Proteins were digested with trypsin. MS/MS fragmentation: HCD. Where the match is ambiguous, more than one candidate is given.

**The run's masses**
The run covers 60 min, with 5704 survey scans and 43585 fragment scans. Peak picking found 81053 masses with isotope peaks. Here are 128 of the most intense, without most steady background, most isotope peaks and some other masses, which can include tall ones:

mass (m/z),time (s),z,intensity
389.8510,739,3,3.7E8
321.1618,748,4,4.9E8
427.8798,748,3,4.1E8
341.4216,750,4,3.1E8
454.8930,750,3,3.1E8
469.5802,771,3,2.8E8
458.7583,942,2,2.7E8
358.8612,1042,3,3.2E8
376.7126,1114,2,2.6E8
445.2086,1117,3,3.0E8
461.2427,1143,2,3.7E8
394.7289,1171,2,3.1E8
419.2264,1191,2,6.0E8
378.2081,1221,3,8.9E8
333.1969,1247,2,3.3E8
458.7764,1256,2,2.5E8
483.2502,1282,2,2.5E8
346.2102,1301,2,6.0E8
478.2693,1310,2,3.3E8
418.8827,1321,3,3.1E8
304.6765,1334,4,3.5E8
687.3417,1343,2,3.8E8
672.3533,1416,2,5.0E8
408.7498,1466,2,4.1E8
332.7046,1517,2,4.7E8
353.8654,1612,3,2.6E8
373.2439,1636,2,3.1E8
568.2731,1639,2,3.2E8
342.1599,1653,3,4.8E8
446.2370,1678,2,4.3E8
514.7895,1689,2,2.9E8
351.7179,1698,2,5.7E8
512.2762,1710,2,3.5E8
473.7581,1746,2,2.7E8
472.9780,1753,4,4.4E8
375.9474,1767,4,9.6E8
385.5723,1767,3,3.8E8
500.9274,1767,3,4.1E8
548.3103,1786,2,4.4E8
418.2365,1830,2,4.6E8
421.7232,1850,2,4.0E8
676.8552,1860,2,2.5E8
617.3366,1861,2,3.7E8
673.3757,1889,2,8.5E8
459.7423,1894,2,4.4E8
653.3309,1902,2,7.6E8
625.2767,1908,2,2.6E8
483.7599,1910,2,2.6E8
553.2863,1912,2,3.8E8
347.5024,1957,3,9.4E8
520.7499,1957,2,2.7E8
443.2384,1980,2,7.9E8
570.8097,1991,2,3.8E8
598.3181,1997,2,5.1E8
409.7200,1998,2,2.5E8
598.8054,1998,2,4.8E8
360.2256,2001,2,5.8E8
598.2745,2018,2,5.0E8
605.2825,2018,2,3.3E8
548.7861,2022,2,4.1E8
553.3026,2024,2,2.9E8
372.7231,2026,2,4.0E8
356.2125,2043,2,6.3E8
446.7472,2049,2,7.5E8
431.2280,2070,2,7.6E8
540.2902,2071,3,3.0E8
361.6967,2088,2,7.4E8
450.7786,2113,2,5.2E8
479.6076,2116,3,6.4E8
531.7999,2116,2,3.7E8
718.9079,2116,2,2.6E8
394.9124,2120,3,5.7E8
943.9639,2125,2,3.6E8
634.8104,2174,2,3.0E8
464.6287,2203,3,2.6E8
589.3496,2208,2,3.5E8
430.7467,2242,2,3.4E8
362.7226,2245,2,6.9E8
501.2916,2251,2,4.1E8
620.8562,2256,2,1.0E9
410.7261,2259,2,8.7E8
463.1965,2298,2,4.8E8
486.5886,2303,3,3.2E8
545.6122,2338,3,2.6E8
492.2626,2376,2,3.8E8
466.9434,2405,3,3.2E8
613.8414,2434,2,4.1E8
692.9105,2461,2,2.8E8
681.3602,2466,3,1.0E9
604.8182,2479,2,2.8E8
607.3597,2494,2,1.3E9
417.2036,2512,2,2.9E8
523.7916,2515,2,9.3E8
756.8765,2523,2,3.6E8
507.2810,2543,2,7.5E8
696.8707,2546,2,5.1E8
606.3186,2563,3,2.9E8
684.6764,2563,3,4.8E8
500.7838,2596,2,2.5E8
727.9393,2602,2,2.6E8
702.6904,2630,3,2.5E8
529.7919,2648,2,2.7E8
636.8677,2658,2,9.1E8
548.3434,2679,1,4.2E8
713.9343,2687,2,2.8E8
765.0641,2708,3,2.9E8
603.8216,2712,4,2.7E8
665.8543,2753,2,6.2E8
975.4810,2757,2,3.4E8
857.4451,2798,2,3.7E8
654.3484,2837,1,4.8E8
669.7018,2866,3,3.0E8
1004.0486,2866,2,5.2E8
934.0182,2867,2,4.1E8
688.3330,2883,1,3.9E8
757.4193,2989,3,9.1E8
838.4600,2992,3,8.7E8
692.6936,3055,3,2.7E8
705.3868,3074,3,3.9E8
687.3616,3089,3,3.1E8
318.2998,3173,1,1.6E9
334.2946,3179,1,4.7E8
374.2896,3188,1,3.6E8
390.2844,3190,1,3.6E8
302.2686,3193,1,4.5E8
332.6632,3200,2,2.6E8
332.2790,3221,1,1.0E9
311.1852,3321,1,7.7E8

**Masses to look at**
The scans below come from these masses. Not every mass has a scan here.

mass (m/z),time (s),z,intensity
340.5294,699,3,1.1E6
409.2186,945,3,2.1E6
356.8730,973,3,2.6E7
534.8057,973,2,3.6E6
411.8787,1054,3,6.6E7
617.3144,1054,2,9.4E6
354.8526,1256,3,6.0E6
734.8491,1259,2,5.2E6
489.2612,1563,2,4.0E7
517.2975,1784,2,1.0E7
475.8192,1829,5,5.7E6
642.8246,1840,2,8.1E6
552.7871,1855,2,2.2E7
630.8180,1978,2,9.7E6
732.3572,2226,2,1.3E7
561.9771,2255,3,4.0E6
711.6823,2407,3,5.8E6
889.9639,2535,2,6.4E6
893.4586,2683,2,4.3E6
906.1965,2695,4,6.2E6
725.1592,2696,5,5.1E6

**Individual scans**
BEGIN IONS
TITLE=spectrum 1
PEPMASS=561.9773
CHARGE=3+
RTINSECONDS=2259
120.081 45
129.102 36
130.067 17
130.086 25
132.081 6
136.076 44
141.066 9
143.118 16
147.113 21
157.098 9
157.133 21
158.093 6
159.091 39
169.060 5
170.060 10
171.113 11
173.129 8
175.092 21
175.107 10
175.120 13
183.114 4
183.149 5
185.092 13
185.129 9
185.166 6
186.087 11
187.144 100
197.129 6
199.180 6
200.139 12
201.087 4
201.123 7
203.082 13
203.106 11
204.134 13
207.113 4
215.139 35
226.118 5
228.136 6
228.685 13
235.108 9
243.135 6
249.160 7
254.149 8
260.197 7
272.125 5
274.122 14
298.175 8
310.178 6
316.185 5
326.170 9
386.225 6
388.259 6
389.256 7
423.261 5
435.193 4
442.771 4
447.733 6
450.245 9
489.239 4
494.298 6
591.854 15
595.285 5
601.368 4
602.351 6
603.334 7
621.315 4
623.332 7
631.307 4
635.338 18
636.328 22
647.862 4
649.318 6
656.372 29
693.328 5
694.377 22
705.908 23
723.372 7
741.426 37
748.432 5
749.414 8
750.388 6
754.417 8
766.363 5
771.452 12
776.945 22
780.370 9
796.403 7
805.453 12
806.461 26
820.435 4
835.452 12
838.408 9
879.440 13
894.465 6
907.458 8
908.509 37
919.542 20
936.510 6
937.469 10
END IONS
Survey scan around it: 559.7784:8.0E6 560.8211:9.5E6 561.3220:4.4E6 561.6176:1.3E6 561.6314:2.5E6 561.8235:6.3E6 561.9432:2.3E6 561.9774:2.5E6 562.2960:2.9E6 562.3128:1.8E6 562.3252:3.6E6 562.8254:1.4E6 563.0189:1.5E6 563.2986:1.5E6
Possible identities: {"MAAVEANLLPETLRR": 0.99}
Annotation: 158.093 is y1-NH3+, 175.092 is a2+, 175.120 is y1+, 203.082 is b2+, 274.122 is b3+, 386.225 is y6++, 442.771 is y7++, 591.854 is y10++, 647.862 is y11-NH3++, 656.372 is y11++, 705.908 is y12++, 741.426 is y13++, 754.417 is y6-NH3+, 771.452 is y6+, 776.945 is y14++

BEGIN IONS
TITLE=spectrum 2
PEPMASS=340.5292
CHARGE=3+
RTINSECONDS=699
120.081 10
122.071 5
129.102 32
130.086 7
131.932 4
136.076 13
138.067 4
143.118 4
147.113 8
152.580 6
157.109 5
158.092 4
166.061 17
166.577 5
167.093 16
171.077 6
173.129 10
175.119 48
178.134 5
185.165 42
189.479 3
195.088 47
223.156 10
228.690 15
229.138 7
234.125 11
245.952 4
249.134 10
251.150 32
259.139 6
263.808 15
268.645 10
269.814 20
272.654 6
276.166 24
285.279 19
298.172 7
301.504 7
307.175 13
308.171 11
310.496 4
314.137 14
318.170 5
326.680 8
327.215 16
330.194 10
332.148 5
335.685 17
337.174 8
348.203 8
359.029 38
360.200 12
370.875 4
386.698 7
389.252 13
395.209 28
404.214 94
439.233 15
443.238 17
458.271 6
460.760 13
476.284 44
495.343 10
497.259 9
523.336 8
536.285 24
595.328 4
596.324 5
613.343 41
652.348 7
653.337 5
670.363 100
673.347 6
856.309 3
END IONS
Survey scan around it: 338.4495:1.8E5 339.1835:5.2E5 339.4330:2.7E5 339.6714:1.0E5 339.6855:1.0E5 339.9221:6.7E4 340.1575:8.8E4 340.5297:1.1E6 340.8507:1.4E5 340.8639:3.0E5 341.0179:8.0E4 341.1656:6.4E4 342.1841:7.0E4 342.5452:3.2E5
Possible identities: {"VLHGHSLTR": 0.99}
Annotation: 157.109 is y1-H2O+, 158.092 is y1-NH3+, 167.093 is int. HG-CO, 175.119 is y1+, 185.165 is a2+, 195.088 is int. HG, 223.156 is int. LH-CO, 251.150 is int. LH, 259.139 is y2-NH3+, 269.814 is y7+++, 272.654 is b5++, 276.166 is y2+, 298.172 is y5-H2O++, 307.175 is y5++, 308.171 is int. LHG, 326.680 is y6-H2O++, 332.148 is int. HGH, 335.685 is y6++, 389.252 is y3+, 395.209 is y7-H2O++, 404.214 is y7++, 439.233 is int. HSLT, 458.271 is y4-H2O+, 460.760 is y8++, 476.284 is y4+, 595.328 is y5-H2O+, 613.343 is y5+, 652.348 is y6-H2O+, 653.337 is y6-NH3+, 670.363 is y6+

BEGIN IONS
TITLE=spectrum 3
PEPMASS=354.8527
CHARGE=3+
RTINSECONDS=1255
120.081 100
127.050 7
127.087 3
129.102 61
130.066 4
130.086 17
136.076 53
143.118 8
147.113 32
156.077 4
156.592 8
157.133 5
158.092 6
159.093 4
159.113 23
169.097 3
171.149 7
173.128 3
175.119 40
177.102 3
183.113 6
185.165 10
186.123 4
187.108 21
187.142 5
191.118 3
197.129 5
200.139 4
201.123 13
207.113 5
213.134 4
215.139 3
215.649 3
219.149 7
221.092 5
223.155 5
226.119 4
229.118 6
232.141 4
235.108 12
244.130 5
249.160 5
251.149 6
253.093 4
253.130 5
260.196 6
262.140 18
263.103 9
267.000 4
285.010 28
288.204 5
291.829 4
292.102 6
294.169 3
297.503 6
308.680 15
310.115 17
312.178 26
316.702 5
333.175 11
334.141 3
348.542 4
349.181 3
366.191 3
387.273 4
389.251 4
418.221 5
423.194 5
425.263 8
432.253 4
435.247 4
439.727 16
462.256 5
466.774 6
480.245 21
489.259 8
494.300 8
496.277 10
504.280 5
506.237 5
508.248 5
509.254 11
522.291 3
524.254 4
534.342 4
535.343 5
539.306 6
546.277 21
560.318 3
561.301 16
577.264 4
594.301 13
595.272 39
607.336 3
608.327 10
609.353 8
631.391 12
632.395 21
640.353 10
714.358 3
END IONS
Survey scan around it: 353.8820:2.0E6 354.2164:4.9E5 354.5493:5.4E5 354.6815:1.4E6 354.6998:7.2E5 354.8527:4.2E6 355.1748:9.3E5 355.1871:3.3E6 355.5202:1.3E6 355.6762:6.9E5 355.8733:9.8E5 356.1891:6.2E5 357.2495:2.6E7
Possible identities: {"GDHITNLHR": 0.85}
Annotation: 156.592 is y2++, 158.092 is y1-NH3+, 175.119 is y1+, 213.134 is y3++, 292.102 is b3-H2O+, 294.169 is y2-H2O+, 297.503 is y7+++, 310.115 is b3+, 312.178 is y2+, 349.181 is p-NH3+++, 425.263 is y3+, 506.237 is b5-H2O+, 539.306 is y4+, 640.353 is y5+

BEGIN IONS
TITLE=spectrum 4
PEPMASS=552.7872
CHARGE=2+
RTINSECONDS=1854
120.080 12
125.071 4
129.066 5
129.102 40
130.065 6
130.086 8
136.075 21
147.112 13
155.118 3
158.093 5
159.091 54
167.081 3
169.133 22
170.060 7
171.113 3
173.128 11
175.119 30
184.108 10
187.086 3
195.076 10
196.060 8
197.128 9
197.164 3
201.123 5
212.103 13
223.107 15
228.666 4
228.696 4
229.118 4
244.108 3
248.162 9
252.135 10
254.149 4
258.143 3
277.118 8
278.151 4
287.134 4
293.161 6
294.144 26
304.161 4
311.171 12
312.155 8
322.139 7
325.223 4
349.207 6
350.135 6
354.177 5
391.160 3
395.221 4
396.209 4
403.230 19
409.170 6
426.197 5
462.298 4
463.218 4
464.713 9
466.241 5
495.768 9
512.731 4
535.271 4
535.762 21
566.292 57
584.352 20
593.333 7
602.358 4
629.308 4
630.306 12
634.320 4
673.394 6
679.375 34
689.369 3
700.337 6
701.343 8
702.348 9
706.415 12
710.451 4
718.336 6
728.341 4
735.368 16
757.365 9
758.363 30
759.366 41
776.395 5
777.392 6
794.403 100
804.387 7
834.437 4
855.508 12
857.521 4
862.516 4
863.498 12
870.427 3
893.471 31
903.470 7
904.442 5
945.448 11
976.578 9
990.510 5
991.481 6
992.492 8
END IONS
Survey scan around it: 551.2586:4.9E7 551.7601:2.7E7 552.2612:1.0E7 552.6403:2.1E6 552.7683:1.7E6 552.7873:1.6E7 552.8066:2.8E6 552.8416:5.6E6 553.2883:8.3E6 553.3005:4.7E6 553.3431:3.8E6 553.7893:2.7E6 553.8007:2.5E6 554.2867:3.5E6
Possible identities: {"NPVDIYVER": 0.99}
Annotation: 136.075 is imm. Y, 158.093 is y1-NH3+, 175.119 is y1+, 184.108 is a2+, 195.076 is b2-NH3+, 212.103 is b2+, 287.134 is y2-NH3+, 293.161 is b3-H2O+, 294.144 is b3-NH3+, 304.161 is y2+, 311.171 is b3+, 312.155 is int. PVD, 403.230 is y3+, 409.170 is b4-NH3+, 426.197 is b4+, 495.768 is y8++, 566.292 is y4+, 679.375 is y5+, 702.348 is b6+, 776.395 is y6-H2O+, 794.403 is y6+, 893.471 is y7+

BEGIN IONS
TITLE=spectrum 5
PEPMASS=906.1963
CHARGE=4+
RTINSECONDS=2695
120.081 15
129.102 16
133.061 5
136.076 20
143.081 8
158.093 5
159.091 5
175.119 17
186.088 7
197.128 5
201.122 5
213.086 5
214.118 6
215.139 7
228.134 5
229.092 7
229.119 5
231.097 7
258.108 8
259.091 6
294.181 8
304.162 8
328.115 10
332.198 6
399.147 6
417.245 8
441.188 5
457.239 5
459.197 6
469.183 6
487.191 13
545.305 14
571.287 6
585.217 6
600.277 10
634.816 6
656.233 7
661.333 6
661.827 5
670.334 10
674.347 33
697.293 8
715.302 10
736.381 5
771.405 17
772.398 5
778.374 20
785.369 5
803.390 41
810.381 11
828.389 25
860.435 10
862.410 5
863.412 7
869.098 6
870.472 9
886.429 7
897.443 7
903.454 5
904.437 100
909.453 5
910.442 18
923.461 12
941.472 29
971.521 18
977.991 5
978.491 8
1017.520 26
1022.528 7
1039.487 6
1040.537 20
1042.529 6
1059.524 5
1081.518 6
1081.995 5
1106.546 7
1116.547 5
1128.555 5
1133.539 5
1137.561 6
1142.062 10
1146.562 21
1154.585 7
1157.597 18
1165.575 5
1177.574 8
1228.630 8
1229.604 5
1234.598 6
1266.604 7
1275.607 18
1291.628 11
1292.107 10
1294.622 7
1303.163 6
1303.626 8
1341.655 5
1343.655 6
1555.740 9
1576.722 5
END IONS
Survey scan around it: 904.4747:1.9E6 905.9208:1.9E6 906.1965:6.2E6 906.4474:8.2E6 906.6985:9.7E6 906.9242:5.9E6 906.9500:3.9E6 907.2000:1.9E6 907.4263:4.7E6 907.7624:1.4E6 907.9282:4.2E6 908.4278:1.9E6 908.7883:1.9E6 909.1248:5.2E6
Possible identities: {"EYGHIDILVNNAAEQHLKDSVEEITEEQLER": 0.99}
Annotation: 136.076 is imm. Y, 143.081 is int. AA, 158.093 is y1-NH3+, 175.119 is y1+, 186.088 is int. NA, 197.128 is int. IT-H2O, 201.122 is int. ID-CO, 213.086 is int. TE-H2O, 214.118 is int. VN, 215.139 is int. IT, 229.092 is int. NN, 229.119 is int. ID, 231.097 is int. TE, 258.108 is int. EQ, 259.091 is int. EE, 304.162 is y2+, 417.245 is y3+, 459.197 is a4+, 469.183 is b4-H2O+, 487.191 is b4+, 545.305 is y4+, 600.277 is b5+, 634.816 is b11++, 661.333 is b12-H2O++, 661.827 is b12-NH3++, 670.334 is b12++, 674.347 is y5+, 697.293 is b6-H2O+, 715.302 is b6+, 803.390 is y6+, 810.381 is b7-H2O+, 828.389 is b7+, 869.098 is b23+++, 886.429 is y7-H2O+, 904.437 is y7+, 909.453 is y15++, 923.461 is b8-H2O+, 941.472 is b8+, 977.991 is y16++, 978.491 is y16++ iso1, 1017.520 is y8+, 1022.528 is b9-H2O+, 1040.537 is b9+, 1106.546 is y18++, 1128.555 is y9-H2O+, 1133.539 is y19-NH3++, 1137.561 is b10-NH3+, 1142.062 is y19++, 1146.562 is y9+, 1154.585 is b10+, 1165.575 is b21-NH3++, 1177.574 is y20++, 1229.604 is b22-H2O++, 1234.598 is y21++, 1275.607 is y10+, 1291.628 is y22++, 1294.622 is b23-NH3++, 1576.722 is y13+

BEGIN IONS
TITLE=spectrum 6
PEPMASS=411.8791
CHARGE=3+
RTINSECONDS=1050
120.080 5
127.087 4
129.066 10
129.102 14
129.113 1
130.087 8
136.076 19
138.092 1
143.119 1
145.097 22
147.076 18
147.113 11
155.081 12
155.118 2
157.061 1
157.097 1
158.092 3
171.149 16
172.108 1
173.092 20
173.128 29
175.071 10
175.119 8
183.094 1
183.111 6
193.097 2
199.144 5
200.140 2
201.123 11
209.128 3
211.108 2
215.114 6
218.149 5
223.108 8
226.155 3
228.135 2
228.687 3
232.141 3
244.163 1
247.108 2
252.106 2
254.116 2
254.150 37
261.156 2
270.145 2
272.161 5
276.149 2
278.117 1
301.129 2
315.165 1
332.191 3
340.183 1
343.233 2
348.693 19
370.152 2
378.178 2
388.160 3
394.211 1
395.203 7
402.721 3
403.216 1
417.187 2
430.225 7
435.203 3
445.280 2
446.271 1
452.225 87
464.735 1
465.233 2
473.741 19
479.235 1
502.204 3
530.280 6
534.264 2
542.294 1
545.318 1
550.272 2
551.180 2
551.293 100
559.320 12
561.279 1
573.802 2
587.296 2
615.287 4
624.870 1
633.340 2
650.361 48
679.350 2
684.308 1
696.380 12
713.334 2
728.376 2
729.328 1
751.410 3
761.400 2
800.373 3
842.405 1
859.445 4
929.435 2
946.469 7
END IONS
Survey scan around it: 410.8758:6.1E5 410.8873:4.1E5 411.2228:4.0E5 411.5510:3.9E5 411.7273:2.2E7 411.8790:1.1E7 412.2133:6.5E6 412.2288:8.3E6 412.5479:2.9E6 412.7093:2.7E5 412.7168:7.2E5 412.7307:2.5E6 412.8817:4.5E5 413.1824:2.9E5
Possible identities: {"SSISYHNINAK": 0.99}
Annotation: 129.102 is y1-H2O+, 130.087 is y1-NH3+, 136.076 is imm. Y, 147.076 is a2+, 147.113 is y1+, 157.061 is b2-H2O+, 175.071 is b2+, 200.140 is y2-H2O+, 201.123 is y2-NH3+, 218.149 is y2+, 270.145 is b3-H2O+, 315.165 is y3-NH3+, 332.191 is y3+, 340.183 is y6-NH3++, 348.693 is y6++, 370.152 is int. SYH-H2O, 388.160 is int. SYH, 430.225 is y7++, 445.280 is y4+, 464.735 is y8-H2O++, 465.233 is y8-NH3++, 473.741 is y8++, 479.235 is int. HNIN, 502.204 is int. SYHN, 530.280 is y9++, 542.294 is y5-NH3+, 559.320 is y5+, 573.802 is y10++, 679.350 is y6-NH3+, 696.380 is y6+, 842.405 is y7-NH3+, 859.445 is y7+, 929.435 is y8-NH3+, 946.469 is y8+

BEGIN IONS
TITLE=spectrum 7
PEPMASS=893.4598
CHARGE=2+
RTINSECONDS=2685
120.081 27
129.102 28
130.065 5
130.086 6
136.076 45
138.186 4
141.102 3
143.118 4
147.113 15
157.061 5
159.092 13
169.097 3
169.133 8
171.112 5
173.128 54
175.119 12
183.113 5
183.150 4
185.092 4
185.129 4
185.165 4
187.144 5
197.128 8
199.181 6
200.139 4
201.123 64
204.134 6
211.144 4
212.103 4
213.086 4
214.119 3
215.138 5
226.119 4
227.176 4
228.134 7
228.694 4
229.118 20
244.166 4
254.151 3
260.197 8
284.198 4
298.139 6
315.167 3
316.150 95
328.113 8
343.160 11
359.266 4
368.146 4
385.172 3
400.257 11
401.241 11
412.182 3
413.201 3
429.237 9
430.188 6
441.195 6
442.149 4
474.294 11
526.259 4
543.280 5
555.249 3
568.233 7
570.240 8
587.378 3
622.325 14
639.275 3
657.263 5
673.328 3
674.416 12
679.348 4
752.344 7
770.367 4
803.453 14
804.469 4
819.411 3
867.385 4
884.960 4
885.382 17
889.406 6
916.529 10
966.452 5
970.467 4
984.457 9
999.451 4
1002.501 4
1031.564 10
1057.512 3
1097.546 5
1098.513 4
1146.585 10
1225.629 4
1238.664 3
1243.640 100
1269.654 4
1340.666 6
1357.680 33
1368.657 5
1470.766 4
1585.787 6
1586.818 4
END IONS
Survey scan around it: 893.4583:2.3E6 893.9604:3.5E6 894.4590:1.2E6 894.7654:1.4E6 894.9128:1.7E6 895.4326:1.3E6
Possible identities: {"SIDINPDDIESIDVLK": 0.99}
Annotation: 129.102 is y1-H2O+, 130.086 is y1-NH3+, 147.113 is y1+, 173.128 is a2+, 183.113 is b2-H2O+, 185.092 is int. PD-CO, 200.139 is int. IN-CO, 201.123 is b2+, 212.103 is int. NP, 213.086 is int. PD, 228.134 is int. IN, 229.118 is int. ID, 260.197 is y2+, 298.139 is b3-H2O+, 316.150 is b3+, 328.113 is int. PDD, 343.160 is int. DIN, 359.266 is y3+, 401.241 is a4+, 429.237 is b4+, 441.195 is int. PDDI, 474.294 is y4+, 526.259 is b5-NH3+, 543.280 is b5+, 570.240 is int. PDDIE, 587.378 is y5+, 622.325 is y11++, 674.416 is y6+, 679.348 is y12++, 803.453 is y7+, 916.529 is y8+, 966.452 is b9-NH3+, 1031.564 is y9+, 1146.585 is y10+, 1225.629 is y11-H2O+, 1243.640 is y11+, 1340.666 is y12-NH3+, 1357.680 is y12+, 1470.766 is y13+, 1585.787 is y14+

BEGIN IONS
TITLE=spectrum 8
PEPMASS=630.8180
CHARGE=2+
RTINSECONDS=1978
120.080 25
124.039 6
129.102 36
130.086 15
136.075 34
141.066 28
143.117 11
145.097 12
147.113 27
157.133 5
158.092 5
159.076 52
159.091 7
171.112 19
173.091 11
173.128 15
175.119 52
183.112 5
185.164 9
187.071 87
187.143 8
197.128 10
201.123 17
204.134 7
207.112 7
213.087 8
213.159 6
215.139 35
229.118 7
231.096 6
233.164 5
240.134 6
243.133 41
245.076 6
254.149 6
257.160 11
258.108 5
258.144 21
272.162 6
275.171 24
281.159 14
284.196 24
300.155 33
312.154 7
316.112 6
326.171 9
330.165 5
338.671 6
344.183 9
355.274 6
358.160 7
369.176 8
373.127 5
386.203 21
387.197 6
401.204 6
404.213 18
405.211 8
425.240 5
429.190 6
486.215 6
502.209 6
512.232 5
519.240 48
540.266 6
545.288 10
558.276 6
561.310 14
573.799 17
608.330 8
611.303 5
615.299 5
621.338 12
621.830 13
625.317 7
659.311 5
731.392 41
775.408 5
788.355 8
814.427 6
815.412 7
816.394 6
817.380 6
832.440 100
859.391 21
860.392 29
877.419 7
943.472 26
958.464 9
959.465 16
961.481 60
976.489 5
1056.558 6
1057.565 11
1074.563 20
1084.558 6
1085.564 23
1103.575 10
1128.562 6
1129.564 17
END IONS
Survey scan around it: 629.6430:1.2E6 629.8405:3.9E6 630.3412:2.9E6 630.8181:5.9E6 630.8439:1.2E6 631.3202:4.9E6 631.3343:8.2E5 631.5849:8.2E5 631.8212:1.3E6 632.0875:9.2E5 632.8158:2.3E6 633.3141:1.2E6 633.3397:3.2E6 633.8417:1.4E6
Possible identities: {"GELETVLDEQK": 0.99}
Annotation: 129.102 is y1-H2O+, 130.086 is y1-NH3+, 147.113 is y1+, 159.076 is a2+, 173.128 is int. TV-CO, 183.112 is int. TV-H2O, 185.164 is int. VL-CO, 187.071 is b2+, 201.123 is int. TV, 213.087 is int. ET-H2O, 213.159 is int. VL, 215.139 is int. EL-CO, 229.118 is int. LD, 231.096 is int. ET, 243.133 is int. EL, 245.076 is int. DE, 257.160 is y2-H2O+, 258.108 is int. EQ, 258.144 is y2-NH3+, 272.162 is a3+, 275.171 is y2+, 300.155 is b3+, 312.154 is int. ETV-H2O, 326.171 is int. LET-H2O, 330.165 is int. ETV, 344.183 is int. LET, 358.160 is int. LDE, 386.203 is y3-H2O+, 404.213 is y3+, 486.215 is int. LDEQ, 502.209 is y4-NH3+, 512.232 is b5-H2O+, 519.240 is y4+, 611.303 is b6-H2O+, 615.299 is y5-NH3+, 731.392 is y6+, 814.427 is y7-H2O+, 815.412 is y7-NH3+, 832.440 is y7+, 943.472 is y8-H2O+, 961.481 is y8+, 1056.558 is y9-H2O+, 1074.563 is y9+

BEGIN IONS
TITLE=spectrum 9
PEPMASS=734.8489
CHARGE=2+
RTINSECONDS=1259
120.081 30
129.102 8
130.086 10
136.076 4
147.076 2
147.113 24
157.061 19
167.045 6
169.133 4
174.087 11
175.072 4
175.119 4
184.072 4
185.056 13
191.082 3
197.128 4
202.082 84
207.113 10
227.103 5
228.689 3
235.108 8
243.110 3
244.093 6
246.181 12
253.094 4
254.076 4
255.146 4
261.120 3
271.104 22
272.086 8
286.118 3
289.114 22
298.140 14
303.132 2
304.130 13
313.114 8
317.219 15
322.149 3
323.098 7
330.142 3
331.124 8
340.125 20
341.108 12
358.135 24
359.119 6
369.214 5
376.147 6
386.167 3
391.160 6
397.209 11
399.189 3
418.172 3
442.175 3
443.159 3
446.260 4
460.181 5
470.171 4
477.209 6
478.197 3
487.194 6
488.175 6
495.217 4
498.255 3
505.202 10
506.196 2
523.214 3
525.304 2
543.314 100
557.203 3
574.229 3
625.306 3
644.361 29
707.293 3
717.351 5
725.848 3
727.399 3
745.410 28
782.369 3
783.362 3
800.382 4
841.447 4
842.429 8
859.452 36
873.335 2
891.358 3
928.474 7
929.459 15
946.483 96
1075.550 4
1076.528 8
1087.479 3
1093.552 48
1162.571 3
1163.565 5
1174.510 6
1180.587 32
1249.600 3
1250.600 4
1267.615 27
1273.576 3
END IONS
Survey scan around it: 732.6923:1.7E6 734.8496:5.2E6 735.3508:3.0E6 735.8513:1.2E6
Possible identities: {"SNSSFSNTTPEAVK": 0.99}
Annotation: 120.081 is imm. F, 129.102 is y1-H2O+, 130.086 is y1-NH3+, 147.076 is int. SS-CO, 147.113 is y1+, 157.061 is int. SS-H2O, 174.087 is a2+, 175.072 is int. SS, 184.072 is b2-H2O+, 185.056 is b2-NH3+, 202.082 is b2+, 207.113 is int. SF-CO, 227.103 is int. PE, 235.108 is int. SF, 246.181 is y2+, 261.120 is a3+, 271.104 is b3-H2O+, 272.086 is b3-NH3+, 289.114 is b3+, 298.140 is int. PEA, 303.132 is int. SNT, 317.219 is y3+, 358.135 is b4-H2O+, 359.119 is b4-NH3+, 376.147 is b4+, 397.209 is int. PEAV, 399.189 is int. TPEA, 446.260 is y4+, 495.217 is a5+, 505.202 is b5-H2O+, 523.214 is b5+, 525.304 is y5-H2O+, 543.314 is y5+, 625.306 is y12-H2O++, 644.361 is y6+, 725.848 is p-H2O++, 727.399 is y7-H2O+, 745.410 is y7+, 841.447 is y8-H2O+, 842.429 is y8-NH3+, 859.452 is y8+, 928.474 is y9-H2O+, 929.459 is y9-NH3+, 946.483 is y9+, 1075.550 is y10-H2O+, 1076.528 is y10-NH3+, 1093.552 is y10+, 1162.571 is y11-H2O+, 1163.565 is y11-NH3+, 1180.587 is y11+, 1249.600 is y12-H2O+, 1250.600 is y12-NH3+, 1267.615 is y12+

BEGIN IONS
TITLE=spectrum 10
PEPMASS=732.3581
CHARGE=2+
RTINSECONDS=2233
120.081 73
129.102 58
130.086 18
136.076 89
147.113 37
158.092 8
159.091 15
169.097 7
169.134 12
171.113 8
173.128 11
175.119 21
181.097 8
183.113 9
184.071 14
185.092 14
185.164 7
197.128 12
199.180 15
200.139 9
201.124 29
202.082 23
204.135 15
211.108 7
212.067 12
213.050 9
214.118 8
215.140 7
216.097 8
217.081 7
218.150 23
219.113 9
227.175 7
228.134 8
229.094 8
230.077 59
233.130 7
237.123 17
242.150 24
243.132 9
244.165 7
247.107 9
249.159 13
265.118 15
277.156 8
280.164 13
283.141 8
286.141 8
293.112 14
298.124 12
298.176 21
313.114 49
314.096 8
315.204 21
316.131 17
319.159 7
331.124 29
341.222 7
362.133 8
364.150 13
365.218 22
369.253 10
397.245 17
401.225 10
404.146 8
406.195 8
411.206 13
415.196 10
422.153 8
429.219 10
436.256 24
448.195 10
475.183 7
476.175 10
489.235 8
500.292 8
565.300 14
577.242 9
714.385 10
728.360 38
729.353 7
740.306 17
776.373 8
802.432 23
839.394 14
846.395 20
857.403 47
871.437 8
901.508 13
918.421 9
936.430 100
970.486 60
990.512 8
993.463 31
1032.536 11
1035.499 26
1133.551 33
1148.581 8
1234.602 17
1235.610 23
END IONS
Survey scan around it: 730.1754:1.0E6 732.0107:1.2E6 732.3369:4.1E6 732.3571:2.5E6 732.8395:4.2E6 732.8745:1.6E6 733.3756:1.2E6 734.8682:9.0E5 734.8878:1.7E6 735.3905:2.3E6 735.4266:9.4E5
Possible identities: {"MPSIVPVYEEDGK": 0.99}
Annotation: 129.102 is y1-H2O+, 130.086 is y1-NH3+, 136.076 is imm. Y, 147.113 is y1+, 204.135 is y2+, 280.164 is int. PSI-H2O, 298.124 is b3-H2O+, 298.176 is int. PSI, 316.131 is b3+, 319.159 is y3+, 397.245 is int. PSIV, 404.146 is int. YEE-H2O, 411.206 is b4-H2O+, 422.153 is int. YEE, 429.219 is b4+, 448.195 is y4+, 489.235 is int. PVYE, 577.242 is y5+, 740.306 is y6+, 839.394 is y7+, 918.421 is y8-H2O+, 936.430 is y8+, 1035.499 is y9+, 1148.581 is y10+, 1235.610 is y11+

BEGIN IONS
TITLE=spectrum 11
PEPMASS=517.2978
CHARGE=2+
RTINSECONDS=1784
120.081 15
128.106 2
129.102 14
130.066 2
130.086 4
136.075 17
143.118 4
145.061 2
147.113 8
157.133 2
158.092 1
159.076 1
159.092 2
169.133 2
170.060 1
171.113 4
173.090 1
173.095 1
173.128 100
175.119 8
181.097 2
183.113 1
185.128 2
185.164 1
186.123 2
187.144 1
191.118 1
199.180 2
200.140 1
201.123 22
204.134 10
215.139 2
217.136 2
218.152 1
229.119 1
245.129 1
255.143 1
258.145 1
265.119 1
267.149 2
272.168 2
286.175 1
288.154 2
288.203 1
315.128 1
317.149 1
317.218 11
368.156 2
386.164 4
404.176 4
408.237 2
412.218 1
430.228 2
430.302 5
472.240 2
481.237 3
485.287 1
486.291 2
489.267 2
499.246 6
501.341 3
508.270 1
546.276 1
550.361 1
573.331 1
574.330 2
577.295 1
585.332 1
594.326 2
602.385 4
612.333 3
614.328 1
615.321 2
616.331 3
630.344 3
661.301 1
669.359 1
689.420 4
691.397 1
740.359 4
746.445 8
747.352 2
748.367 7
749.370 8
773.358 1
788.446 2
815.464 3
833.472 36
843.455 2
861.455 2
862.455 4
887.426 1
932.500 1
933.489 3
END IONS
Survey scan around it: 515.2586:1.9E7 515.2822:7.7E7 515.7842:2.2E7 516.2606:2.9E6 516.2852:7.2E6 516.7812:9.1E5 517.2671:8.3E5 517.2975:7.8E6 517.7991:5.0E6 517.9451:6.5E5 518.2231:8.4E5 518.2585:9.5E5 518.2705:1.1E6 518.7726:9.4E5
Possible identities: {"SLSGSTALLGK": 0.99}
Annotation: 129.102 is y1-H2O+, 130.086 is y1-NH3+, 143.118 is int. LG-CO, 145.061 is int. SG, 147.113 is y1+, 157.133 is int. AL-CO, 171.113 is int. LG, 173.090 is int. TA, 173.128 is a2+, 183.113 is b2-H2O+, 185.128 is int. AL, 186.123 is y2-H2O+, 201.123 is b2+, 204.134 is y2+, 258.145 is int. LSG, 286.175 is int. TAL, 288.154 is b3+, 317.218 is y3+, 408.237 is y9-H2O++, 430.302 is y4+, 501.341 is y5+, 602.385 is y6+, 689.420 is y7+, 746.445 is y8+, 815.464 is y9-H2O+, 833.472 is y9+

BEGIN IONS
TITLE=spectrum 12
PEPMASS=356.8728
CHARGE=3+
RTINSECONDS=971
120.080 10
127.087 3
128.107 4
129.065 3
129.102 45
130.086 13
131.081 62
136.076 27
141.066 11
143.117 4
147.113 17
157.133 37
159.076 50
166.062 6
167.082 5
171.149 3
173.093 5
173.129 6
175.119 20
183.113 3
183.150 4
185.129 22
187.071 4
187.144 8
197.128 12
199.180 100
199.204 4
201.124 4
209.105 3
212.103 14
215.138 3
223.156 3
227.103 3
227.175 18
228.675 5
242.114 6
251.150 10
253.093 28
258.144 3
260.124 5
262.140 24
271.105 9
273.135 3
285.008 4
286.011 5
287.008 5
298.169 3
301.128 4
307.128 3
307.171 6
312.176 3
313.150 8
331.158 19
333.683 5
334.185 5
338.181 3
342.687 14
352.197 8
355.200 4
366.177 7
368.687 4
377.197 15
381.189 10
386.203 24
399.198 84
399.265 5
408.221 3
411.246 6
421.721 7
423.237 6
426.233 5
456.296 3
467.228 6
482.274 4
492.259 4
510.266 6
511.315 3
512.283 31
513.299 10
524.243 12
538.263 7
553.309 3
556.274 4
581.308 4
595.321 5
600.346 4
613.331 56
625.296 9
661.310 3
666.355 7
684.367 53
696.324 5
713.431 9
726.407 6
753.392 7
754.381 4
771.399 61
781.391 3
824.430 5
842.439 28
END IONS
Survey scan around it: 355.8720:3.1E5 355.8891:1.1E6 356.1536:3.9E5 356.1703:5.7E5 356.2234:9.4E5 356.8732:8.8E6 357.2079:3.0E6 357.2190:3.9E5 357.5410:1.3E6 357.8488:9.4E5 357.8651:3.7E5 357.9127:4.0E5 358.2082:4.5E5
Possible identities: {"IIASATIHDK": 0.99}
Annotation: 129.102 is y1-H2O+, 130.086 is y1-NH3+, 131.081 is int. AS-CO, 141.066 is int. AS-H2O, 147.113 is y1+, 157.133 is int. IA-CO, 159.076 is int. AS, 173.093 is int. AT, 185.129 is int. IA, 187.144 is int. TI-CO, 197.128 is int. TI-H2O, 199.180 is a2+, 215.138 is int. TI, 223.156 is int. IH-CO, 227.175 is b2+, 242.114 is int. SAT-H2O, 251.150 is int. IH, 253.093 is int. HD, 260.124 is int. SAT, 262.140 is y2+, 307.171 is y5++, 333.683 is y6-H2O++, 334.185 is int. TIH-H2O, 342.687 is y6++, 352.197 is int. TIH, 366.177 is int. IHD, 377.197 is y7-H2O++, 381.189 is y3-H2O+, 386.203 is y7++, 399.198 is y3+, 421.721 is y8++, 423.237 is int. ATIH, 467.228 is int. TIHD, 512.283 is y4+, 595.321 is y5-H2O+, 613.331 is y5+, 666.355 is y6-H2O+, 684.367 is y6+, 753.392 is y7-H2O+, 771.399 is y7+, 824.430 is y8-H2O+, 842.439 is y8+

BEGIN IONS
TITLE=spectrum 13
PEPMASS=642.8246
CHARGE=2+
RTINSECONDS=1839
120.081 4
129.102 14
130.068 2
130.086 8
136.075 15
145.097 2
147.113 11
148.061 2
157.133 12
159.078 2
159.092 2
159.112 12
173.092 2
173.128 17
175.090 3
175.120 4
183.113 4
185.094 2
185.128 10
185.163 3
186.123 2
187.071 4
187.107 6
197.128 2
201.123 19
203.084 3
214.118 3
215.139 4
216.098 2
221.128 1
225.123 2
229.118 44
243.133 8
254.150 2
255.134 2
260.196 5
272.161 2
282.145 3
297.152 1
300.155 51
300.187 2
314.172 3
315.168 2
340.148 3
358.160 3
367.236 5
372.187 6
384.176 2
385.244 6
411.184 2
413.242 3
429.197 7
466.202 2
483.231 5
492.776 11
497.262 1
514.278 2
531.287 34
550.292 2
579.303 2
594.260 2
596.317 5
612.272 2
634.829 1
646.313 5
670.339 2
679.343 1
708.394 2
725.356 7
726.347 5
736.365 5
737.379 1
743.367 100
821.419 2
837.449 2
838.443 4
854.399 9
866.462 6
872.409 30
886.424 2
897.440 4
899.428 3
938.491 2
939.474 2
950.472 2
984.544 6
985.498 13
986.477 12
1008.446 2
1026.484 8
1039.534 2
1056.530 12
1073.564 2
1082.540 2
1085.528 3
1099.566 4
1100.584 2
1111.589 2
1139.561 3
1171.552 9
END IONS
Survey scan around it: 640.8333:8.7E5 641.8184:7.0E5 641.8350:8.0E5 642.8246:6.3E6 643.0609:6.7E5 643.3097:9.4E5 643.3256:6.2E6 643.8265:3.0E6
Possible identities: {"LDALEPDNRIE": 0.99}
Annotation: 148.061 is y1+, 157.133 is int. AL-CO, 185.128 is int. AL, 187.071 is int. DA, 201.123 is a2+, 229.118 is b2+, 243.133 is y2-H2O+, 272.161 is a3+, 282.145 is b3-H2O+, 300.155 is b3+, 314.172 is int. ALE, 372.187 is y6++, 385.244 is a4+, 413.242 is b4+, 429.197 is int. DALE, 483.231 is int. PDNR, 531.287 is y4+, 596.317 is int. PDNRI, 646.313 is y5+, 725.356 is y6-H2O+, 726.347 is y6-NH3+, 743.367 is y6+, 854.399 is y7-H2O+, 872.409 is y7+, 985.498 is y8+, 1056.530 is y9+, 1171.552 is y10+

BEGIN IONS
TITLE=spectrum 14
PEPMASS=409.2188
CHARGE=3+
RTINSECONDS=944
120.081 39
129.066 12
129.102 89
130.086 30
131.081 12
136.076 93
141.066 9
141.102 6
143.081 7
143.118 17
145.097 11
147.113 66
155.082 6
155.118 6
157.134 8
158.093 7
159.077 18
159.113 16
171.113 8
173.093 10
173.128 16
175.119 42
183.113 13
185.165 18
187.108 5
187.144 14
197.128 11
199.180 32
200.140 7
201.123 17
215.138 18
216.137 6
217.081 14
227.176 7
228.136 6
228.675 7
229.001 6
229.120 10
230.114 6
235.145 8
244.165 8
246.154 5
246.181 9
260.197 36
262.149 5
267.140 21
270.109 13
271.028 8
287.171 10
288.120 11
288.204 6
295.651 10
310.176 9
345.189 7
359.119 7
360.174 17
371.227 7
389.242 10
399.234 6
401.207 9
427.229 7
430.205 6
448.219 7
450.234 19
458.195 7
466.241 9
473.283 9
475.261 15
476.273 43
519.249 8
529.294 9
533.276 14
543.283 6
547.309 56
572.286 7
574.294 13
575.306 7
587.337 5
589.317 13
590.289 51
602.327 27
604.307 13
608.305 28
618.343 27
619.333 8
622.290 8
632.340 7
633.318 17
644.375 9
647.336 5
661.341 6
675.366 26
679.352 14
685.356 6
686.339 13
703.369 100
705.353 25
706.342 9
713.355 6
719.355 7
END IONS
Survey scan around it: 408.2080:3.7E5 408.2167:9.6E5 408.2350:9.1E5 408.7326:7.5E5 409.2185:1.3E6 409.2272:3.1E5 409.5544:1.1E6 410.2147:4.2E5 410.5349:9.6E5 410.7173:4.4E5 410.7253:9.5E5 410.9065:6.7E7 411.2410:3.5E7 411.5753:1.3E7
Possible identities: {"KSAYTGAASEIK": 0.99}
Annotation: 129.102 is y1-H2O+, 130.086 is y1-NH3+, 136.076 is imm. Y, 147.113 is y1+, 216.137 is b2+, 230.114 is int. TGA, 260.197 is y2+, 267.140 is b5-H2O++, 270.109 is int. ASE-H2O, 287.171 is b3+, 288.120 is int. ASE, 295.651 is b6-H2O++, 371.227 is y3-H2O+, 389.242 is y3+, 450.234 is b4+, 476.273 is y4+, 529.294 is y5-H2O+, 533.276 is b5-H2O+, 547.309 is y5+, 590.289 is b6-H2O+, 608.305 is b6+, 618.343 is y6+, 675.366 is y7+

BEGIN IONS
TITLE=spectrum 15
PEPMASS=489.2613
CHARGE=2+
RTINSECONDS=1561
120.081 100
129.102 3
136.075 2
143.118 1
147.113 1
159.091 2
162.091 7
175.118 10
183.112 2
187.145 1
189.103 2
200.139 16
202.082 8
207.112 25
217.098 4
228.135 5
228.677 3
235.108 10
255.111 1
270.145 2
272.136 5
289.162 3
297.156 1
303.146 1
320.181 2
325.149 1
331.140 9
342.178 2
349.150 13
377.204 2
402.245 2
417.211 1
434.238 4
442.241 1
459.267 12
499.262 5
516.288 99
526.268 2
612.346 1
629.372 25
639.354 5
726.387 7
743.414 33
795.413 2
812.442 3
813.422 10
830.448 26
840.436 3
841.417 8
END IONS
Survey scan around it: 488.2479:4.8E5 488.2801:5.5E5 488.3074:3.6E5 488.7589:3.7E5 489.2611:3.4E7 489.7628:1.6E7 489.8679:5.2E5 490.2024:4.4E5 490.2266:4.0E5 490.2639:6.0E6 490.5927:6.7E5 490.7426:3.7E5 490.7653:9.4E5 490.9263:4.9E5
Possible identities: {"FSNIGGLNR": 0.99}
Annotation: 120.081 is imm. F, 175.118 is y1+, 200.139 is int. NI-CO, 202.082 is int. SN, 207.112 is a2+, 217.098 is b2-H2O+, 228.135 is int. NI, 235.108 is b2+, 272.136 is y2-NH3+, 289.162 is y2+, 331.140 is b3-H2O+, 342.178 is int. NIGG, 349.150 is b3+, 402.245 is y3+, 442.241 is y4-NH3+, 459.267 is y4+, 499.262 is y5-NH3+, 516.288 is y5+, 612.346 is y6-NH3+, 629.372 is y6+, 726.387 is y7-NH3+, 743.414 is y7+, 812.442 is y8-H2O+, 813.422 is y8-NH3+, 830.448 is y8+

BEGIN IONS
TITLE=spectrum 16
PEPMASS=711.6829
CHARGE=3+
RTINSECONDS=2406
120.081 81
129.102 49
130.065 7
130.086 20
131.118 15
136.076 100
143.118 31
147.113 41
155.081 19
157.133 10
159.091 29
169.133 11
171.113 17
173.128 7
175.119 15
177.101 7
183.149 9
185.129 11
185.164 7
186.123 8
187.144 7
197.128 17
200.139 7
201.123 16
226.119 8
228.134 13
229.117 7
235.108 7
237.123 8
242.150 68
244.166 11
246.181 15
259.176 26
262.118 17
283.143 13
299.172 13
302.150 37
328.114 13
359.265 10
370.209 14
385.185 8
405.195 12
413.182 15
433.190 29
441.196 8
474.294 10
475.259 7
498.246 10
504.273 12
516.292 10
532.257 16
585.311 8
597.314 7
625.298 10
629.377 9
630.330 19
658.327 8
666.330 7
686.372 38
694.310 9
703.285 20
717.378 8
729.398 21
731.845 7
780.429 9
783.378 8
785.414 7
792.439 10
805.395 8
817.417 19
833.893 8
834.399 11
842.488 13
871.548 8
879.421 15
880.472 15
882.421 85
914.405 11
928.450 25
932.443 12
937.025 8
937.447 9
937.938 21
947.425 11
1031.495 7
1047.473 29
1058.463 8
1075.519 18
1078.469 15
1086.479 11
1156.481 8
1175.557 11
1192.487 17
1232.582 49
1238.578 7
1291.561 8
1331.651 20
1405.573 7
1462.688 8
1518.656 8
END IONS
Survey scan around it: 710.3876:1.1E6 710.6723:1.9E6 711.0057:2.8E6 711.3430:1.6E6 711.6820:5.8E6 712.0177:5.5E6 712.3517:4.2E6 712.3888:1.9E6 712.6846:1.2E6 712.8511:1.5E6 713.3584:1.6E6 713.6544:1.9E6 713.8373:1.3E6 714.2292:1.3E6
Possible identities: {"AGIQPGFMVGKDDMPDDLVK": 0.99}
Annotation: 120.081 is imm. F, 129.102 is y1-H2O+, 130.086 is y1-NH3+, 147.113 is y1+, 242.150 is b3+, 246.181 is y2+, 299.172 is int. GIQ, 302.150 is int. PGF, 328.114 is int. PDD, 359.265 is y3+, 370.209 is b4+, 433.190 is int. PGFM, 441.196 is int. PDDL, 474.294 is y4+, 532.257 is int. PGFMV, 666.330 is y12++, 686.372 is y6+, 731.845 is y13++, 817.417 is y7+, 833.893 is y15++, 834.399 is y15++ iso1, 882.421 is y16++, 932.443 is y8+, 937.447 is y17-H2O++, 937.938 is y17-NH3++, 1031.495 is y19++, 1047.473 is y9+, 1175.557 is y10+, 1232.582 is y11+, 1331.651 is y12+, 1462.688 is y13+

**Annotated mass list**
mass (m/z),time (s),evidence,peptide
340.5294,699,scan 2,VLHGHSLTR
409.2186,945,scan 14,KSAYTGAASEIK
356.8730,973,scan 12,IIASATIHDK
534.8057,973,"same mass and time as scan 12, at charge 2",IIASATIHDK
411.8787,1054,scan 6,SSISYHNINAK
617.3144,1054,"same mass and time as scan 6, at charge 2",SSISYHNINAK
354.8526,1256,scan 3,GDHITNLHR
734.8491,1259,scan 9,SNSSFSNTTPEAVK
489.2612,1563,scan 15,FSNIGGLNR
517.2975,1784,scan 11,SLSGSTALLGK
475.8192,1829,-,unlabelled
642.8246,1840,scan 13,LDALEPDNRIE
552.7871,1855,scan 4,NPVDIYVER
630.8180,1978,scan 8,GELETVLDEQK
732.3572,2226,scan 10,MPSIVPVYEEDGK
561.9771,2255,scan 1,MAAVEANLLPETLRR
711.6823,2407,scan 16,AGIQPGFMVGKDDMPDDLVK
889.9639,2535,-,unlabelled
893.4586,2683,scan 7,SIDINPDDIESIDVLK
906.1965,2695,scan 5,EYGHIDILVNNAAEQHLKDSVEEITEEQLER
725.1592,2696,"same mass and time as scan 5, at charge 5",EYGHIDILVNNAAEQHLKDSVEEITEEQLER